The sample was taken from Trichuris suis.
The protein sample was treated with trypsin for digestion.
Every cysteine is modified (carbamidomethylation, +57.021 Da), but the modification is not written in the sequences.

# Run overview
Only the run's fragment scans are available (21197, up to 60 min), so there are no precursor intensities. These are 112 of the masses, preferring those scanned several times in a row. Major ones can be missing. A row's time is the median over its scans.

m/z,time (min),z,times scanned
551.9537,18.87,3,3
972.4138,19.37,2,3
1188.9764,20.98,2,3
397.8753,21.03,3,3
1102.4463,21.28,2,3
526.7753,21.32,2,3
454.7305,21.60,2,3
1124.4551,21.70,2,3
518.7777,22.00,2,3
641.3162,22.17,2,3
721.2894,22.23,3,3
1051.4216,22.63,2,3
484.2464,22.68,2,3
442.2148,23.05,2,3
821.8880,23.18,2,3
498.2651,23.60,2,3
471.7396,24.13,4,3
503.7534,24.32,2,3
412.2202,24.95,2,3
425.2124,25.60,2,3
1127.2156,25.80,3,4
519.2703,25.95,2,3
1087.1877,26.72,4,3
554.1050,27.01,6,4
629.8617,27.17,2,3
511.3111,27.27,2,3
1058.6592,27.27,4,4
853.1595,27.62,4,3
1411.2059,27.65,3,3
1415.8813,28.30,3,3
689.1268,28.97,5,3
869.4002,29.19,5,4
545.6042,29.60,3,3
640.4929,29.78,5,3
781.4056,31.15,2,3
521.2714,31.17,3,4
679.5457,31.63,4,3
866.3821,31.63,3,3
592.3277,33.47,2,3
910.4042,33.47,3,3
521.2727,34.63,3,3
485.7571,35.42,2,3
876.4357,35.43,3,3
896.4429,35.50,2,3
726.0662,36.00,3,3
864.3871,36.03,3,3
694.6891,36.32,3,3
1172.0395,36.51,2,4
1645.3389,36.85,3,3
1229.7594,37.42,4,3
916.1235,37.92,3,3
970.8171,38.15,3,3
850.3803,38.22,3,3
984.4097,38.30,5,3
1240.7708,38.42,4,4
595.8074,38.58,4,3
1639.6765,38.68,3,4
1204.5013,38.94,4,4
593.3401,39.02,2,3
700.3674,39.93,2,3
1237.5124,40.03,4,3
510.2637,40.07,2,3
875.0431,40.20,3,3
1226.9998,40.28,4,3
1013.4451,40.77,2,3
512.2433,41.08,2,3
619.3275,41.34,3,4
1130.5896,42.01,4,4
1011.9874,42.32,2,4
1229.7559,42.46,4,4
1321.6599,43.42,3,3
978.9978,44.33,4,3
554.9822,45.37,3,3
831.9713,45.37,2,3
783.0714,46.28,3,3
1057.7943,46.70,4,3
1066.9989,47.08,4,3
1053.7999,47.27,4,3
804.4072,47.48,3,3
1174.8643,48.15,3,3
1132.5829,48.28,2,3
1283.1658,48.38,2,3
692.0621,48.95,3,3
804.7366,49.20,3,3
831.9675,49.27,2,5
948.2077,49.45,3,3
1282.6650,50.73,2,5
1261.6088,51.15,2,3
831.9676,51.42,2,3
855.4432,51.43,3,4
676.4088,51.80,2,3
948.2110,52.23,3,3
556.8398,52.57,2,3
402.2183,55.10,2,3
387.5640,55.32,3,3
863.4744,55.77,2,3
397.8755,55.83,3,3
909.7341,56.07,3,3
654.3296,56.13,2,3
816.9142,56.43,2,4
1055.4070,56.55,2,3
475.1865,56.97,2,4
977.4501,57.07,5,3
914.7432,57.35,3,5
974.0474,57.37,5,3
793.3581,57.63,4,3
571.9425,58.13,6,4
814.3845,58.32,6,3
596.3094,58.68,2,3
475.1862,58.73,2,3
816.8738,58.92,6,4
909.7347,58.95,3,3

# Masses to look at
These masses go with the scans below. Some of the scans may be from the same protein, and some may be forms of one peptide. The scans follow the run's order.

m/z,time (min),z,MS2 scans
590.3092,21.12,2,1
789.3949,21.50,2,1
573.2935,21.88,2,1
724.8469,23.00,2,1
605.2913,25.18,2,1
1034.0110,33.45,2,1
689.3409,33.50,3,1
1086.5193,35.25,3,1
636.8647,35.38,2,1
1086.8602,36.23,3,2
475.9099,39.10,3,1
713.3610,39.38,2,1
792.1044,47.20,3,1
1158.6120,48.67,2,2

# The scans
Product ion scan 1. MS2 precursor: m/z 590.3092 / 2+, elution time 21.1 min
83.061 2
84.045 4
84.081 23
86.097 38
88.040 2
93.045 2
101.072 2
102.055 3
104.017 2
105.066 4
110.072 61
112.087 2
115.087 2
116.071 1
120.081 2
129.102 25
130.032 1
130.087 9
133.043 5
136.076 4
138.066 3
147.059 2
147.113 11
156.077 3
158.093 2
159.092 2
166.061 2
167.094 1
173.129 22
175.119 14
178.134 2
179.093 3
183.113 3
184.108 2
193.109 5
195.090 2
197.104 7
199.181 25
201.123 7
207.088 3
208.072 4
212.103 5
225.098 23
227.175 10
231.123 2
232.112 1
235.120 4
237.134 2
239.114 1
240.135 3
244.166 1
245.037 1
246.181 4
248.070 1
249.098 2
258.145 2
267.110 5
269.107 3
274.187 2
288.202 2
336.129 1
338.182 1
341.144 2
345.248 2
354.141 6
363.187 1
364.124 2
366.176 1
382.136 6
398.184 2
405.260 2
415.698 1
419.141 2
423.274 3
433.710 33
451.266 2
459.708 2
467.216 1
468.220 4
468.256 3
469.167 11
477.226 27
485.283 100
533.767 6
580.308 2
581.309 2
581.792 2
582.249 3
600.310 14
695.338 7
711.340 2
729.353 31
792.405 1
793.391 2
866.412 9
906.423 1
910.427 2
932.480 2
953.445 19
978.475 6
Fragment annotation: [(175.12, "y1"), (288.20, "y2"), (451.27, "y3"), (580.31, "y4"), (910.43, "y7"), (533.77, "y8^2"), (600.31, "b5"), (729.35, "b6"), (158.09, "y1-NH3"), (468.26, "b4-H2O"), (711.34, "b6-H2O"), (581.31, "precursor-H2O^2"), (581.79, "precursor-NH3^2"), (84.05, "imm(E-H2O)"), (86.10, "imm(L/I)"), (102.06, "imm(E)"), (112.09, "imm(R-NH3)"), (136.08, "imm(Y)")]
What it could be:
* LRSENEYLR [fair, 75%]

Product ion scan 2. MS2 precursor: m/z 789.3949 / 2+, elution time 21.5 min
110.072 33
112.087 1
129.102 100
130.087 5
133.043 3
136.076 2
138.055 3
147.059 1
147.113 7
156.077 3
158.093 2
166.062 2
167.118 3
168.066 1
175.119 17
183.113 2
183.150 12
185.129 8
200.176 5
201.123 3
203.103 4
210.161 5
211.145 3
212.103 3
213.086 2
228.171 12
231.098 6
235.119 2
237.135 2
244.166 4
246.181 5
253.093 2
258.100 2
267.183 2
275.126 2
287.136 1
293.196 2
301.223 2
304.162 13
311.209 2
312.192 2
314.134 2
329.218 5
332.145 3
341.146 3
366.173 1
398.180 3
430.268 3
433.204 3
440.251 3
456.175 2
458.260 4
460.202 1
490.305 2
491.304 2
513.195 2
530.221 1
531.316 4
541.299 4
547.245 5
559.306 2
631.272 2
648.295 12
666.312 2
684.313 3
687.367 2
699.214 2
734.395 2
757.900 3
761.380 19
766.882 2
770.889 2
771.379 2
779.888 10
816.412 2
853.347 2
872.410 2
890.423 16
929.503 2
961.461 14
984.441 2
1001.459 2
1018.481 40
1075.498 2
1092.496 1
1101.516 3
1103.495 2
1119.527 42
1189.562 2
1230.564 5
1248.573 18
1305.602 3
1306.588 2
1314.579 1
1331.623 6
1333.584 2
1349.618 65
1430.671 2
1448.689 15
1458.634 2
Fragment annotation: [(175.12, "y1"), (304.16, "y2"), (433.20, "y3"), (547.25, "y4"), (648.30, "y5"), (761.38, "y6"), (890.42, "y7"), (961.46, "y8"), (1018.48, "y9"), (1119.53, "y10"), (1248.57, "y11"), (1349.62, "y12"), (1448.69, "y13"), (228.17, "b2"), (329.22, "b3"), (458.26, "b4"), (559.31, "b5"), (687.37, "b7"), (816.41, "b8"), (929.50, "b9"), (158.09, "y1-NH3"), (287.14, "y2-NH3"), (530.22, "y4-NH3"), (631.27, "y5-NH3"), (872.41, "y7-H2O"), (1001.46, "y9-NH3"), (1101.52, "y10-H2O"), (1230.56, "y11-H2O"), (666.31, "y12-H2O^2"), (1430.67, "y13-H2O"), (210.16, "b2-H2O"), (211.15, "b2-NH3"), (311.21, "b3-H2O"), (312.19, "b3-NH3"), (440.25, "b4-H2O"), (541.30, "b5-H2O"), (200.18, "a2"), (301.22, "a3"), (430.27, "a4"), (531.32, "a5"), (779.89, "precursor-H2O^2"), (183.11, "internal-VT-H2O"), (201.12, "internal-VT"), (203.10, "internal-TE-CO"), (213.09, "internal-TE-H2O"), (231.10, "internal-TE"), (314.13, "internal-TET-H2O"), (332.15, "internal-TET"), (112.09, "imm(R-NH3)")]
What it could be:
* KVTETGAELTNEER via the M+1 peak [firm, 99%]

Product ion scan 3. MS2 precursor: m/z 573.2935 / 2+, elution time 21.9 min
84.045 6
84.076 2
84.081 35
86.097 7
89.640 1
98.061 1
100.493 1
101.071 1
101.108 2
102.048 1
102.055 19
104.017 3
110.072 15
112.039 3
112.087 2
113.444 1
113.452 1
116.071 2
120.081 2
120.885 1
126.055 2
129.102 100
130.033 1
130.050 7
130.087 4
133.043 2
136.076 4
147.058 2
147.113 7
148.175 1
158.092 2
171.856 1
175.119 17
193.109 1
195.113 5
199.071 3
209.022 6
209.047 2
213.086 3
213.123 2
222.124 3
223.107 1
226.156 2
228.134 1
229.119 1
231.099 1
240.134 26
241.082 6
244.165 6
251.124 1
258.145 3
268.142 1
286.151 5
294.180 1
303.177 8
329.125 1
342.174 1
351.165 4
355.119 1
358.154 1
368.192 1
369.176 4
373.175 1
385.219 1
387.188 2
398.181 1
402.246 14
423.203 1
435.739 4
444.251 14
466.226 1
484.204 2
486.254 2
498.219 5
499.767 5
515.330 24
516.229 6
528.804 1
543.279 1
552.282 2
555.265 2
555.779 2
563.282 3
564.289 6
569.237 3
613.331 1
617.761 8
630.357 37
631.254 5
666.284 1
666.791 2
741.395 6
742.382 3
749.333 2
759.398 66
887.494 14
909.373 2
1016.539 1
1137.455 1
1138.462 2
Fragment annotation: [(175.12, "y1"), (303.18, "y2"), (402.25, "y3"), (515.33, "y4"), (630.36, "y5"), (759.40, "y6"), (887.49, "y7"), (444.25, "y7^2"), (1016.54, "y8"), (130.05, "b1"), (387.19, "b3"), (516.23, "b4"), (631.25, "b5"), (158.09, "y1-NH3"), (286.15, "y2-NH3"), (385.22, "y3-NH3"), (613.33, "y5-NH3"), (741.40, "y6-H2O"), (435.74, "y7-NH3^2"), (499.77, "y8-H2O^2"), (241.08, "b2-H2O"), (369.18, "b3-H2O"), (498.22, "b4-H2O"), (102.06, "a1"), (231.10, "a2"), (564.29, "precursor-H2O^2"), (228.13, "internal-VQ"), (229.12, "internal-DI"), (240.13, "internal-EK-H2O"), (258.15, "internal-EK"), (373.18, "internal-KED"), (486.25, "internal-KEDI"), (84.05, "imm(E-H2O)"), (84.08, "imm(K-NH3)"), (86.10, "imm(L/I)"), (101.07, "imm(Q)"), (101.11, "imm(K)"), (112.09, "imm(R-NH3)")]
What it could be:
* (+42.01)-SEKEDIVQR [firm, 99%]

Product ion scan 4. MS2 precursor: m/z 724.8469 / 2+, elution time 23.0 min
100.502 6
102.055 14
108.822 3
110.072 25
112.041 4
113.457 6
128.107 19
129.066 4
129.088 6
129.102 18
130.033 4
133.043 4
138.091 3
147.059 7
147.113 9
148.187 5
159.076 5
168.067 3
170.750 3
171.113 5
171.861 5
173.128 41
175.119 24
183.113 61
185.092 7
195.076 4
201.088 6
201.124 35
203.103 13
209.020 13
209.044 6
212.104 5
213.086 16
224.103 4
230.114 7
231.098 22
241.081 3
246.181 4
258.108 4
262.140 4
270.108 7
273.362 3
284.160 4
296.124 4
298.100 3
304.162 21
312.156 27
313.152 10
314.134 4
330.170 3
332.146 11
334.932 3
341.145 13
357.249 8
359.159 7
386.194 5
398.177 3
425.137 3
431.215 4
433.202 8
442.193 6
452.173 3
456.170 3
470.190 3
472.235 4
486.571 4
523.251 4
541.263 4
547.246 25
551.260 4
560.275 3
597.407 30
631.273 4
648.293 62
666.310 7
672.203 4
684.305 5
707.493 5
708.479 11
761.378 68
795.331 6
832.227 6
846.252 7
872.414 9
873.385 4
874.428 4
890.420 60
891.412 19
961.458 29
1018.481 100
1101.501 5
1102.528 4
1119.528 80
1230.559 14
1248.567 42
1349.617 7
Fragment annotation: [(175.12, "y1"), (304.16, "y2"), (433.20, "y3"), (547.25, "y4"), (648.29, "y5"), (761.38, "y6"), (890.42, "y7"), (961.46, "y8"), (1018.48, "y9"), (1119.53, "y10"), (1248.57, "y11"), (1349.62, "y12"), (201.12, "b2"), (330.17, "b3"), (431.22, "b4"), (631.27, "y5-NH3"), (872.41, "y7-H2O"), (873.39, "y7-NH3"), (551.26, "y10-H2O^2"), (1230.56, "y11-H2O"), (666.31, "y12-H2O^2"), (183.11, "b2-H2O"), (312.16, "b3-H2O"), (541.26, "b6-H2O"), (173.13, "a2"), (129.07, "internal-GA"), (159.08, "internal-TG"), (201.09, "internal-AE"), (203.10, "internal-TE-CO"), (212.10, "internal-TGA-H2O"), (213.09, "internal-TE-H2O"), (230.11, "internal-TGA"), (231.10, "internal-TE"), (258.11, "internal-GAE"), (314.13, "internal-TET-H2O"), (332.15, "internal-TET"), (359.16, "internal-ETGA"), (102.06, "imm(E)")]
What it could be:
* VTETGAELTNEER [firm, 99%]

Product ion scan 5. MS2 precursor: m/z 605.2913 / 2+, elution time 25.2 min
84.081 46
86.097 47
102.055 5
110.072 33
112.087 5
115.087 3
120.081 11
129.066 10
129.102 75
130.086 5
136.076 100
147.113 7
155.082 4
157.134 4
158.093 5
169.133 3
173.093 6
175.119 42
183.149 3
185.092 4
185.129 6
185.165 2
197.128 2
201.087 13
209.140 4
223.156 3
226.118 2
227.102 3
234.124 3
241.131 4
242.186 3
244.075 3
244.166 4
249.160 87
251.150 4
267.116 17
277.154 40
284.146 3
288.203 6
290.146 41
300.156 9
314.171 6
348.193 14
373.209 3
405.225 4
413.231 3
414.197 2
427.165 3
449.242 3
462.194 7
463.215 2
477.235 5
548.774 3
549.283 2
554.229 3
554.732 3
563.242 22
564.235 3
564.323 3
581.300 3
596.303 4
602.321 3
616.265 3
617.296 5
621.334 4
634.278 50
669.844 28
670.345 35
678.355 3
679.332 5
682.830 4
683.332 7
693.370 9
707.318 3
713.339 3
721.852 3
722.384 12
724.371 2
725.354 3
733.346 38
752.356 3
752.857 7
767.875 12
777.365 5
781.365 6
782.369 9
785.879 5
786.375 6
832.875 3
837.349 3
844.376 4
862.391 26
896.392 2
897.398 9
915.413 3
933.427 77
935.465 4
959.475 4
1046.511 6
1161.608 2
Fragment annotation: [(175.12, "y1"), (290.15, "y2"), (462.19, "y4"), (563.24, "y5"), (634.28, "y6"), (733.35, "y7"), (862.39, "y8"), (933.43, "y9"), (1046.51, "y10"), (277.15, "b2"), (348.19, "b3"), (477.24, "b4"), (158.09, "y1-NH3"), (616.27, "y6-H2O"), (844.38, "y8-H2O"), (915.41, "y9-H2O"), (249.16, "a2"), (449.24, "a4"), (155.08, "internal-AT-H2O"), (157.13, "internal-LA-CO"), (173.09, "internal-AT"), (185.13, "internal-LA"), (201.09, "internal-AE"), (300.16, "internal-AEV"), (314.17, "internal-LAE"), (86.10, "imm(L/I)"), (102.06, "imm(E)"), (112.09, "imm(R-NH3)"), (136.08, "imm(Y)")]
What it could be:
* YLAEVATGDDR [firm, 99%]

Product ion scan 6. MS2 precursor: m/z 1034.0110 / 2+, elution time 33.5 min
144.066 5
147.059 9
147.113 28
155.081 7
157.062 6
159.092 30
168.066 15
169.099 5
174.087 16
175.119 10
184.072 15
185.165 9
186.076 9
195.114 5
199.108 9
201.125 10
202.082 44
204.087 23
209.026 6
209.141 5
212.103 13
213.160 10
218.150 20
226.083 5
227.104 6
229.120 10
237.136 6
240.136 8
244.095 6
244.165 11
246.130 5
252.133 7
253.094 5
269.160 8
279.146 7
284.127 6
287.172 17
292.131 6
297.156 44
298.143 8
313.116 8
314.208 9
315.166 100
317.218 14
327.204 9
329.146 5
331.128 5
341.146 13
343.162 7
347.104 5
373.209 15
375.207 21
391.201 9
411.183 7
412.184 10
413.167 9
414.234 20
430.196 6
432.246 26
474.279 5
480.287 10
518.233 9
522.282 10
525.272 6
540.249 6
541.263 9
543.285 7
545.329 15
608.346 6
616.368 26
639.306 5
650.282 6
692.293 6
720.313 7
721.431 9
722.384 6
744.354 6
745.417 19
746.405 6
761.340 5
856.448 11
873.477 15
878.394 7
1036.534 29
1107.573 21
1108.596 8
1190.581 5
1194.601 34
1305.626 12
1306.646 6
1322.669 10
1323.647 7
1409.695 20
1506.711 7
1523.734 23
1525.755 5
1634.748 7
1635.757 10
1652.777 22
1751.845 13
Fragment annotation: [(147.11, "y1"), (218.15, "y2"), (317.22, "y3"), (432.25, "y4"), (545.33, "y5"), (616.37, "y6"), (745.42, "y7"), (873.48, "y8"), (1036.53, "y9"), (1107.57, "y10"), (1194.60, "y11"), (1322.67, "y12"), (1409.70, "y13"), (1523.73, "y14"), (1652.78, "y15"), (1751.85, "y16"), (202.08, "b2"), (315.17, "b3"), (414.23, "b4"), (744.35, "b7"), (201.13, "y2-NH3"), (856.45, "y8-NH3"), (1305.63, "y12-NH3"), (1506.71, "y14-NH3"), (1635.76, "y15-NH3"), (184.07, "b2-H2O"), (297.16, "b3-H2O"), (298.14, "b3-NH3"), (525.27, "b5-H2O"), (639.31, "b6-H2O"), (174.09, "a2"), (287.17, "a3"), (185.17, "internal-IV-CO"), (213.16, "internal-IV"), (226.08, "internal-EN-H2O"), (229.12, "internal-VE"), (244.10, "internal-EN"), (292.13, "internal-YQ"), (313.12, "internal-ENS-H2O"), (329.15, "internal-QEA"), (331.13, "internal-ENS"), (343.16, "internal-VEN"), (430.20, "internal-VENS")]
What it could be:
* NSIVENSQSAYQEALDVAK via the M+1 peak [firm, 99%]

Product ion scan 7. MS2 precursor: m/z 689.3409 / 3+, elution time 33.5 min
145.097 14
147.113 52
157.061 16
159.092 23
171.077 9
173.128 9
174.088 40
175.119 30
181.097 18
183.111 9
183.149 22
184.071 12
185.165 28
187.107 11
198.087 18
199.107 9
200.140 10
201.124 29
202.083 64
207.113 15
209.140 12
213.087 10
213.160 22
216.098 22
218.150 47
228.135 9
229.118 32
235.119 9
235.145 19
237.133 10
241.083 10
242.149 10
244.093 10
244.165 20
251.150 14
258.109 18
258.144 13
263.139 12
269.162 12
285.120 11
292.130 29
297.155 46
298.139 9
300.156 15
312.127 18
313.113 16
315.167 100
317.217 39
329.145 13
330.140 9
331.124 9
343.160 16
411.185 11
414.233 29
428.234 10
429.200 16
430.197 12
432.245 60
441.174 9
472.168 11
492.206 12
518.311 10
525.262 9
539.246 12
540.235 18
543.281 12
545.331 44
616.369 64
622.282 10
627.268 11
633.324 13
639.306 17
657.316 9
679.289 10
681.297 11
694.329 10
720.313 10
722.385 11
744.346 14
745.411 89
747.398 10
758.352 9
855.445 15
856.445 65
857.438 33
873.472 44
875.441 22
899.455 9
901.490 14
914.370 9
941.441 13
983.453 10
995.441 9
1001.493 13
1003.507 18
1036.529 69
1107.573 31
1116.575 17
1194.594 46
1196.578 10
Fragment annotation: [(147.11, "y1"), (218.15, "y2"), (317.22, "y3"), (432.25, "y4"), (545.33, "y5"), (616.37, "y6"), (745.41, "y7"), (873.47, "y8"), (1036.53, "y9"), (1107.57, "y10"), (1194.59, "y11"), (202.08, "b2"), (315.17, "b3"), (414.23, "b4"), (543.28, "b5"), (657.32, "b6"), (744.35, "b7"), (200.14, "y2-H2O"), (201.12, "y2-NH3"), (855.45, "y8-H2O"), (856.45, "y8-NH3"), (428.23, "y8-H2O^2"), (184.07, "b2-H2O"), (297.16, "b3-H2O"), (298.14, "b3-NH3"), (525.26, "b5-H2O"), (639.31, "b6-H2O"), (941.44, "b9-H2O"), (174.09, "a2"), (185.17, "internal-IV-CO"), (198.09, "internal-SQ-H2O"), (213.16, "internal-IV"), (216.10, "internal-SQ"), (229.12, "internal-VE"), (244.09, "internal-EN"), (258.11, "internal-QE"), (292.13, "internal-YQ"), (300.16, "internal-ALD"), (313.11, "internal-ENS-H2O"), (329.15, "internal-QEA"), (330.14, "internal-NSQ"), (331.12, "internal-ENS"), (343.16, "internal-VEN"), (429.20, "internal-EALD"), (430.20, "internal-VENS"), (492.21, "internal-AYQE")]
What it could be:
* NSIVENSQSAYQEALDVAK [firm, 99%]

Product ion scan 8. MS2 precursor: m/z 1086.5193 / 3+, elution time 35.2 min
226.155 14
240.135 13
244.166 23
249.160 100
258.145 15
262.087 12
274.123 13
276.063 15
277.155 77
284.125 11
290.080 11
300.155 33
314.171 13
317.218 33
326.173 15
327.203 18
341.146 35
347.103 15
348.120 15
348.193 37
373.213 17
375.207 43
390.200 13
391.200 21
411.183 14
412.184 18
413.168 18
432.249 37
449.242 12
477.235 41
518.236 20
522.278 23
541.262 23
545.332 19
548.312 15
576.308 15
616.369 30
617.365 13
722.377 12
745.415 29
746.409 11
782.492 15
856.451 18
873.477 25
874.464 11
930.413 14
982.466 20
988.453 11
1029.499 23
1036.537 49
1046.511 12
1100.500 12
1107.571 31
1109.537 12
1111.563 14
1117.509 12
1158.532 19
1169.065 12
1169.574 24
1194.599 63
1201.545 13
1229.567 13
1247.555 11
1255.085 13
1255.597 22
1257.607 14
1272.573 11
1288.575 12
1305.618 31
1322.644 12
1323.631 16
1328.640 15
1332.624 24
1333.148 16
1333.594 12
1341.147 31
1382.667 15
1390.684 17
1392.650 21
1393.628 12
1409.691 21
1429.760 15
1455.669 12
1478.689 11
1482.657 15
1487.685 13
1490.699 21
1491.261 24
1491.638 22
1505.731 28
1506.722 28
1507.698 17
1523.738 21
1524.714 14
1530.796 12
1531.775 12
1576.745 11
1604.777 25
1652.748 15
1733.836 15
Fragment annotation: [(317.22, "y3"), (432.25, "y4"), (545.33, "y5"), (616.37, "y6"), (745.42, "y7"), (373.21, "y7^2"), (873.48, "y8"), (1036.54, "y9"), (1107.57, "y10"), (1194.60, "y11"), (1322.64, "y12"), (1409.69, "y13"), (1523.74, "y14"), (1652.75, "y15"), (1111.56, "y20^2"), (1169.07, "y21^2"), (1255.09, "y23^2"), (1341.15, "y25^2"), (1390.68, "y26^2"), (1490.70, "y28^2"), (277.16, "b2"), (348.19, "b3"), (477.24, "b4"), (576.31, "b5"), (1305.62, "b12"), (1392.65, "b13"), (1505.73, "b14"), (1604.78, "b15"), (1733.84, "b16"), (856.45, "y8-NH3"), (1506.72, "y14-NH3"), (1332.62, "y25-NH3^2"), (1288.58, "b12-NH3"), (1487.69, "b14-H2O"), (1247.56, "b23-H2O^2"), (249.16, "a2"), (449.24, "a4"), (548.31, "a5"), (300.16, "internal-AEV"), (314.17, "internal-LAE"), (1169.57, "y21^2+i"), (1255.60, "y23^2+i")]
What it could be:
* YLAEVATGDDRNSIVENSQSAYQEALDVAK via the M+1 peak [good, 95%]

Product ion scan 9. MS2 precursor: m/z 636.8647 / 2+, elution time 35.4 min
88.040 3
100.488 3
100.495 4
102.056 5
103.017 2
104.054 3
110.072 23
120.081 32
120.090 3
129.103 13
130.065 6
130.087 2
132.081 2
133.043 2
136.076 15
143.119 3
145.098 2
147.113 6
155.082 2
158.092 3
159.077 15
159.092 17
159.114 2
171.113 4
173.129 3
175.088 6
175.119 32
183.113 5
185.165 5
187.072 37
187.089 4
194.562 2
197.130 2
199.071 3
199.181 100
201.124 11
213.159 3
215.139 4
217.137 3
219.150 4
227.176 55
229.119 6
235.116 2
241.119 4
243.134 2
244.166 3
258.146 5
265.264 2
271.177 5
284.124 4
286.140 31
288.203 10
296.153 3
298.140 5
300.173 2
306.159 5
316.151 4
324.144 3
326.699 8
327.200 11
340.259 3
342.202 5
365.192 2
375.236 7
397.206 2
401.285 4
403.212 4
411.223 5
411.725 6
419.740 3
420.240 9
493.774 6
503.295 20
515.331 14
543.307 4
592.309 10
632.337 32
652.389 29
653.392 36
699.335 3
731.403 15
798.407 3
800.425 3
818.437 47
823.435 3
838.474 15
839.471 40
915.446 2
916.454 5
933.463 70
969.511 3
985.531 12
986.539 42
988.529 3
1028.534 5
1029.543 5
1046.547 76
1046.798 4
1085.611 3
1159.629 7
Fragment annotation: [(175.12, "y1"), (288.20, "y2"), (375.24, "y3"), (503.30, "y4"), (632.34, "y5"), (731.40, "y6"), (818.44, "y7"), (933.46, "y8"), (1046.55, "y9"), (1159.63, "y10"), (227.18, "b2"), (340.26, "b3"), (158.09, "y1-NH3"), (271.18, "y2-NH3"), (800.43, "y7-H2O"), (915.45, "y8-H2O"), (1028.53, "y9-H2O"), (199.18, "a2"), (173.13, "internal-SL-CO"), (183.11, "internal-SL-H2O"), (201.12, "internal-SL"), (229.12, "internal-LD"), (298.14, "internal-LDS-H2O"), (316.15, "internal-LDS"), (342.20, "internal-LLD"), (88.04, "imm(D)"), (102.06, "imm(E)"), (1029.54, "y9-H2O+i")]
What it could be:
* LLLDSVEQSLR [firm, 99%]

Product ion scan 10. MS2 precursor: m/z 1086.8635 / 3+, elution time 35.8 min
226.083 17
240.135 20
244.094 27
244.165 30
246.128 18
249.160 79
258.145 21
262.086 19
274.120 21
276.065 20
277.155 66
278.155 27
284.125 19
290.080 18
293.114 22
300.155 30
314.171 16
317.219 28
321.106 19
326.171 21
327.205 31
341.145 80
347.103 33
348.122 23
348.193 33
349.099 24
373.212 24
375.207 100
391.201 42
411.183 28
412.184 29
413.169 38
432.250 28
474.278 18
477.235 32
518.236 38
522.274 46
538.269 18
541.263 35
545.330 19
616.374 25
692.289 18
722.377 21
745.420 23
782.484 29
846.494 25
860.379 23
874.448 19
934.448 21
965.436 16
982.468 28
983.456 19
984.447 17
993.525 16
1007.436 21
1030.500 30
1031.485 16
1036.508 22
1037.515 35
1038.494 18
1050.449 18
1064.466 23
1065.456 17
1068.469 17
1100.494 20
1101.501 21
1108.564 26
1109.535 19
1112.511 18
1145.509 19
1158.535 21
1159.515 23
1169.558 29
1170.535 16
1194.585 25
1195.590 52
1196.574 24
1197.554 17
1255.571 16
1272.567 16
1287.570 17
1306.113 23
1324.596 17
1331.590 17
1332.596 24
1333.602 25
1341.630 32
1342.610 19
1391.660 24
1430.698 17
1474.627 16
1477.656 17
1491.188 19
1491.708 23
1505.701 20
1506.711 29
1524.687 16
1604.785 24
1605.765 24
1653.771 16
Fragment annotation: [(317.22, "y3"), (432.25, "y4"), (545.33, "y5"), (616.37, "y6"), (745.42, "y7"), (373.21, "y7^2"), (874.45, "y8"), (1037.52, "y9"), (1108.56, "y10"), (1195.59, "y11"), (1653.77, "y15"), (1169.56, "y21^2"), (1255.57, "y23^2"), (1306.11, "y24^2"), (1341.63, "y25^2"), (1491.19, "y28^2"), (277.16, "b2"), (348.19, "b3"), (477.24, "b4"), (1505.70, "b14"), (1604.79, "b15"), (1506.71, "y14-H2O"), (1332.60, "y25-H2O^2"), (249.16, "a2"), (300.16, "internal-AEV"), (314.17, "internal-LAE")]
What it could be:
* YLAEVATGDDRNSIVENSQSAYQ(+0.98)EALDVAK via the M+1 peak [good, 90%]

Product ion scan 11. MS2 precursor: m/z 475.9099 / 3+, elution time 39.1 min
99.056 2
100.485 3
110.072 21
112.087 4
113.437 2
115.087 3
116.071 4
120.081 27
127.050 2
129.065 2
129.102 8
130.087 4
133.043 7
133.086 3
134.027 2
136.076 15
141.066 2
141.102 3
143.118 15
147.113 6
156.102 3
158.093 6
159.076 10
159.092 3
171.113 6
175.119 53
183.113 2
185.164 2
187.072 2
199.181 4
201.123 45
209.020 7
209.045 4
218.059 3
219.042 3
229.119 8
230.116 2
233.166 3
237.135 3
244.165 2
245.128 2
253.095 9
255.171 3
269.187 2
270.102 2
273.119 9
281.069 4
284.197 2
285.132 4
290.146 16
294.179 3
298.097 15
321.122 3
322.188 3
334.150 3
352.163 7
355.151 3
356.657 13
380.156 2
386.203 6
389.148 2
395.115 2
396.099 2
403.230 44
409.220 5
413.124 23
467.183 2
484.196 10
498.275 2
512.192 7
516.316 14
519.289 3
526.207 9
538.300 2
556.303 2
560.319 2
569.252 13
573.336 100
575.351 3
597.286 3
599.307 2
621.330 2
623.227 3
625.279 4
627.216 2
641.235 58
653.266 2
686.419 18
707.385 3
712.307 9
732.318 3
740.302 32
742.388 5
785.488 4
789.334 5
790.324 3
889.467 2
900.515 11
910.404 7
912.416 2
Fragment annotation: [(175.12, "y1"), (290.15, "y2"), (403.23, "y3"), (516.32, "y4"), (573.34, "y5"), (686.42, "y6"), (785.49, "y7"), (900.52, "y8"), (519.29, "y9^2"), (599.31, "y10^2"), (229.12, "b2"), (389.15, "b3"), (526.21, "b4"), (641.24, "b5"), (321.12, "b5^2"), (740.30, "b6"), (910.40, "b8"), (158.09, "y1-NH3"), (273.12, "y2-NH3"), (386.20, "y3-NH3"), (556.30, "y5-NH3"), (623.23, "b5-H2O"), (201.12, "a2"), (712.31, "a6"), (143.12, "internal-LG-CO"), (171.11, "internal-LG"), (253.10, "internal-HD"), (270.10, "internal-CH-CO"), (284.20, "internal-LGL"), (298.10, "internal-CH"), (352.16, "internal-HDV"), (413.12, "internal-CHD"), (512.19, "internal-CHDV"), (110.07, "imm(H)"), (112.09, "imm(R-NH3)"), (133.04, "imm(C(cam))")]
What it could be:
* DICHDVLGLLDR [firm, 99%]

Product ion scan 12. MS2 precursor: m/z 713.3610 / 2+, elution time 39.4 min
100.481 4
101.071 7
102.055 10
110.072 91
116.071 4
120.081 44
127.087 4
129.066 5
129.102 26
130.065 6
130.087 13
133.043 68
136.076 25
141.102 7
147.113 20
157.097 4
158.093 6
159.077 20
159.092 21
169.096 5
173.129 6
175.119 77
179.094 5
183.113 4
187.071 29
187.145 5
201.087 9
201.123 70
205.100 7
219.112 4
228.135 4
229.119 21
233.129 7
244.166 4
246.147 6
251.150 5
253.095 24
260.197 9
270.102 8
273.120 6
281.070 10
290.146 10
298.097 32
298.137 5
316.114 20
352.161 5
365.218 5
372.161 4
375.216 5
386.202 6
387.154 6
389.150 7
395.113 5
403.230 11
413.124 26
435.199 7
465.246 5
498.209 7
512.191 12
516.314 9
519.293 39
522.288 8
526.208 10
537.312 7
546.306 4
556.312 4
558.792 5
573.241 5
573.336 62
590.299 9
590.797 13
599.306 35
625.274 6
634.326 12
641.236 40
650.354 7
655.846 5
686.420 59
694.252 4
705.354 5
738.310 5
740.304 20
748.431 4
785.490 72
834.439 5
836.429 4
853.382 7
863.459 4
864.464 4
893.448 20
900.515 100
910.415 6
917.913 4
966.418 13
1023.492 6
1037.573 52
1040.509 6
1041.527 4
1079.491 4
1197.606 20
Same neutral mass as scan 11, in a different charge state and at about the same time. The peaks in common include scan 11's y3, y4, y5, y6, y7, y8, y9^2 and y10^2.
Fragment annotation: [(175.12, "y1"), (290.15, "y2"), (403.23, "y3"), (516.31, "y4"), (573.34, "y5"), (686.42, "y6"), (785.49, "y7"), (900.52, "y8"), (1037.57, "y9"), (519.29, "y9^2"), (1197.61, "y10"), (599.31, "y10^2"), (655.85, "y11^2"), (229.12, "b2"), (389.15, "b3"), (526.21, "b4"), (641.24, "b5"), (740.30, "b6"), (853.38, "b7"), (910.42, "b8"), (1023.49, "b9"), (158.09, "y1-NH3"), (273.12, "y2-NH3"), (386.20, "y3-NH3"), (556.31, "y5-NH3"), (590.30, "y10-H2O^2"), (590.80, "y10-NH3^2"), (201.12, "a2"), (253.10, "internal-HD"), (270.10, "internal-CH-CO"), (298.10, "internal-CH"), (352.16, "internal-HDV"), (413.12, "internal-CHD"), (465.25, "internal-HDVL"), (512.19, "internal-CHDV"), (110.07, "imm(H)"), (133.04, "imm(C(cam))")]
What it could be:
* DICHDVLGLLDR [firm, 99%]

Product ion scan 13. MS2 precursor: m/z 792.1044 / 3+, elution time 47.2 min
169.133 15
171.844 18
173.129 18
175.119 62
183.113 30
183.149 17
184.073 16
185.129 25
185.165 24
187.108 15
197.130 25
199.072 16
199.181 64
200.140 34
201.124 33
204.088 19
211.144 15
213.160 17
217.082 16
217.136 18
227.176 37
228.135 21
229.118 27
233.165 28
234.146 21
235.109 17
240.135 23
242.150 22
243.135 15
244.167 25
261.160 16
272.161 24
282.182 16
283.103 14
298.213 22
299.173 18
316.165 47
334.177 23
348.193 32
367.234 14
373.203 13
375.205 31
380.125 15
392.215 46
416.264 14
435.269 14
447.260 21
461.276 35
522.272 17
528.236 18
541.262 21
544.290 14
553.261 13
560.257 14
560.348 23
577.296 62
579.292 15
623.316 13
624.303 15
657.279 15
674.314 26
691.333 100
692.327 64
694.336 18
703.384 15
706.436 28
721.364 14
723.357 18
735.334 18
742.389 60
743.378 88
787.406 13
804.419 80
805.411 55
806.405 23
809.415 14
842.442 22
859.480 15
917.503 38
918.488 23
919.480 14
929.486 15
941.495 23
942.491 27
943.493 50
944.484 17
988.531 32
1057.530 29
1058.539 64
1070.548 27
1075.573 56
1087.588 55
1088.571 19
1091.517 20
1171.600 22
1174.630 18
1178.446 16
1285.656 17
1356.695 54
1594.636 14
Fragment annotation: [(234.15, "y2"), (392.22, "y4"), (577.30, "y6"), (691.33, "y7"), (804.42, "y8"), (917.50, "y9"), (988.53, "y10"), (1075.57, "y11"), (1174.63, "y12"), (187.11, "b2"), (334.18, "b3"), (447.26, "b4"), (560.35, "b5"), (859.48, "b9"), (1087.59, "b11"), (560.26, "y6-NH3"), (674.31, "y7-NH3"), (787.41, "y8-NH3"), (1058.54, "y11-NH3"), (316.17, "b3-H2O"), (842.44, "b9-NH3"), (941.50, "b10-NH3"), (1070.55, "b11-NH3"), (228.14, "internal-AGV"), (272.16, "internal-SAL"), (298.21, "internal-ALL"), (348.19, "internal-SFL"), (461.28, "internal-SFLL")]
What it could be:
* VSFLLGNAGVELVSALLNGQSASK [firm, 99%]

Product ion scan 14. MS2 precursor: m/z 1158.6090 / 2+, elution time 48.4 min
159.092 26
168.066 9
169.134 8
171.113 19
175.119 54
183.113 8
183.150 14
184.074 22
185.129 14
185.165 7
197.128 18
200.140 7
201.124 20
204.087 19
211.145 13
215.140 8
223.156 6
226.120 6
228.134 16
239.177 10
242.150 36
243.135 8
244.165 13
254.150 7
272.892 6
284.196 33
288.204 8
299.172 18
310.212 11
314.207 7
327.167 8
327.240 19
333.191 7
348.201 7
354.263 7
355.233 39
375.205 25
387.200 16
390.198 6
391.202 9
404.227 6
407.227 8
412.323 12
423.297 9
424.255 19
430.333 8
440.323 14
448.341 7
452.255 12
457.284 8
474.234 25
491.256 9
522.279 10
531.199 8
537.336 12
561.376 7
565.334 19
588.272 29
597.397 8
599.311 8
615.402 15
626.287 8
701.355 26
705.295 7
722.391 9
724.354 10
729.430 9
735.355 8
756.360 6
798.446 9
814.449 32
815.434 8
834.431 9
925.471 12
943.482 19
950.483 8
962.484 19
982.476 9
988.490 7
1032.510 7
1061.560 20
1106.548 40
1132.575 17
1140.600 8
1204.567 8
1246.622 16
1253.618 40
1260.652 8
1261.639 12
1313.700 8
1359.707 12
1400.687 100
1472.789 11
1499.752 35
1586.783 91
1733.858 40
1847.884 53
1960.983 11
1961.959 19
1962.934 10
Fragment annotation: [(175.12, "y1"), (387.20, "y3"), (474.23, "y4"), (588.27, "y5"), (701.36, "y6"), (814.45, "y7"), (943.48, "y8"), (1106.55, "y9"), (1253.62, "y10"), (1400.69, "y11"), (1499.75, "y12"), (1586.78, "y13"), (1733.86, "y14"), (1847.88, "y15"), (1960.98, "y16"), (171.11, "b2"), (284.20, "b3"), (355.23, "b4"), (729.43, "b7"), (925.47, "y8-H2O"), (565.33, "b6-NH3"), (798.45, "b8-H2O"), (327.24, "a4"), (185.13, "internal-LA"), (200.14, "internal-LN-CO"), (215.14, "internal-EI-CO"), (228.13, "internal-LN"), (242.15, "internal-GLA"), (243.14, "internal-EI"), (299.17, "internal-ALN"), (375.21, "internal-LNF")]
What it could be:
* LGLALNFSVFFYEILNSPDR via the M+1 peak [firm, 99%]

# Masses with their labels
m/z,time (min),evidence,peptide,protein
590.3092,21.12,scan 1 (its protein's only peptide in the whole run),LRSENEYLR (uncertain),"Golgin subfamily A conserved domain-containing protein (A0A085NNH7), if the peptide is right (rests on one peptide)"
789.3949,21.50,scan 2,KVTETGAELTNEER via the M+1 peak,Uncharacterized protein (A0A085N6Y4)
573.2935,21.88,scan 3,(+42.01)-SEKEDIVQR,Uncharacterized protein (A0A085N6Y4)
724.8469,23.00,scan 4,VTETGAELTNEER,Uncharacterized protein (A0A085N6Y4)
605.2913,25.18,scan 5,YLAEVATGDDR,Uncharacterized protein (A0A085N6Y4)
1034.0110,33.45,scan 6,NSIVENSQSAYQEALDVAK via the M+1 peak,Uncharacterized protein (A0A085N6Y4)
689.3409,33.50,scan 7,NSIVENSQSAYQEALDVAK,Uncharacterized protein (A0A085N6Y4)
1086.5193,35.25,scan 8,YLAEVATGDDRNSIVENSQSAYQEALDVAK via the M+1 peak,Uncharacterized protein (A0A085N6Y4)
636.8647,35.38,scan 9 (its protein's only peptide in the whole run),LLLDSVEQSLR,glutamate dehydrogenase [NAD(P)(+)] (A0A085M3C7) (rests on one peptide)
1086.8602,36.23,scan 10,YLAEVATGDDRNSIVENSQSAYQ(+0.98)EALDVAK via the M+1 peak,Uncharacterized protein (A0A085N6Y4)
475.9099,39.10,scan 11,DICHDVLGLLDR,Uncharacterized protein (A0A085N6Y4)
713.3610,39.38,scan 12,DICHDVLGLLDR,Uncharacterized protein (A0A085N6Y4)
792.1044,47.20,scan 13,VSFLLGNAGVELVSALLNGQSASK,Uncharacterized protein (A0A085M0X9)
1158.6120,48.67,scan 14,LGLALNFSVFFYEILNSPDR via the M+1 peak,Uncharacterized protein (A0A085N6Y4)

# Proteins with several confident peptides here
- Scans 2, 3, 4, 5, 6, 7, 8, 10, 11, 12 and 14: 8 peptides of Uncharacterized protein (M514_22610, A0A085N6Y4). These scans cover residues 2-10, 29-42, 93-104, 129-158 and 169-188 of its 250 residues.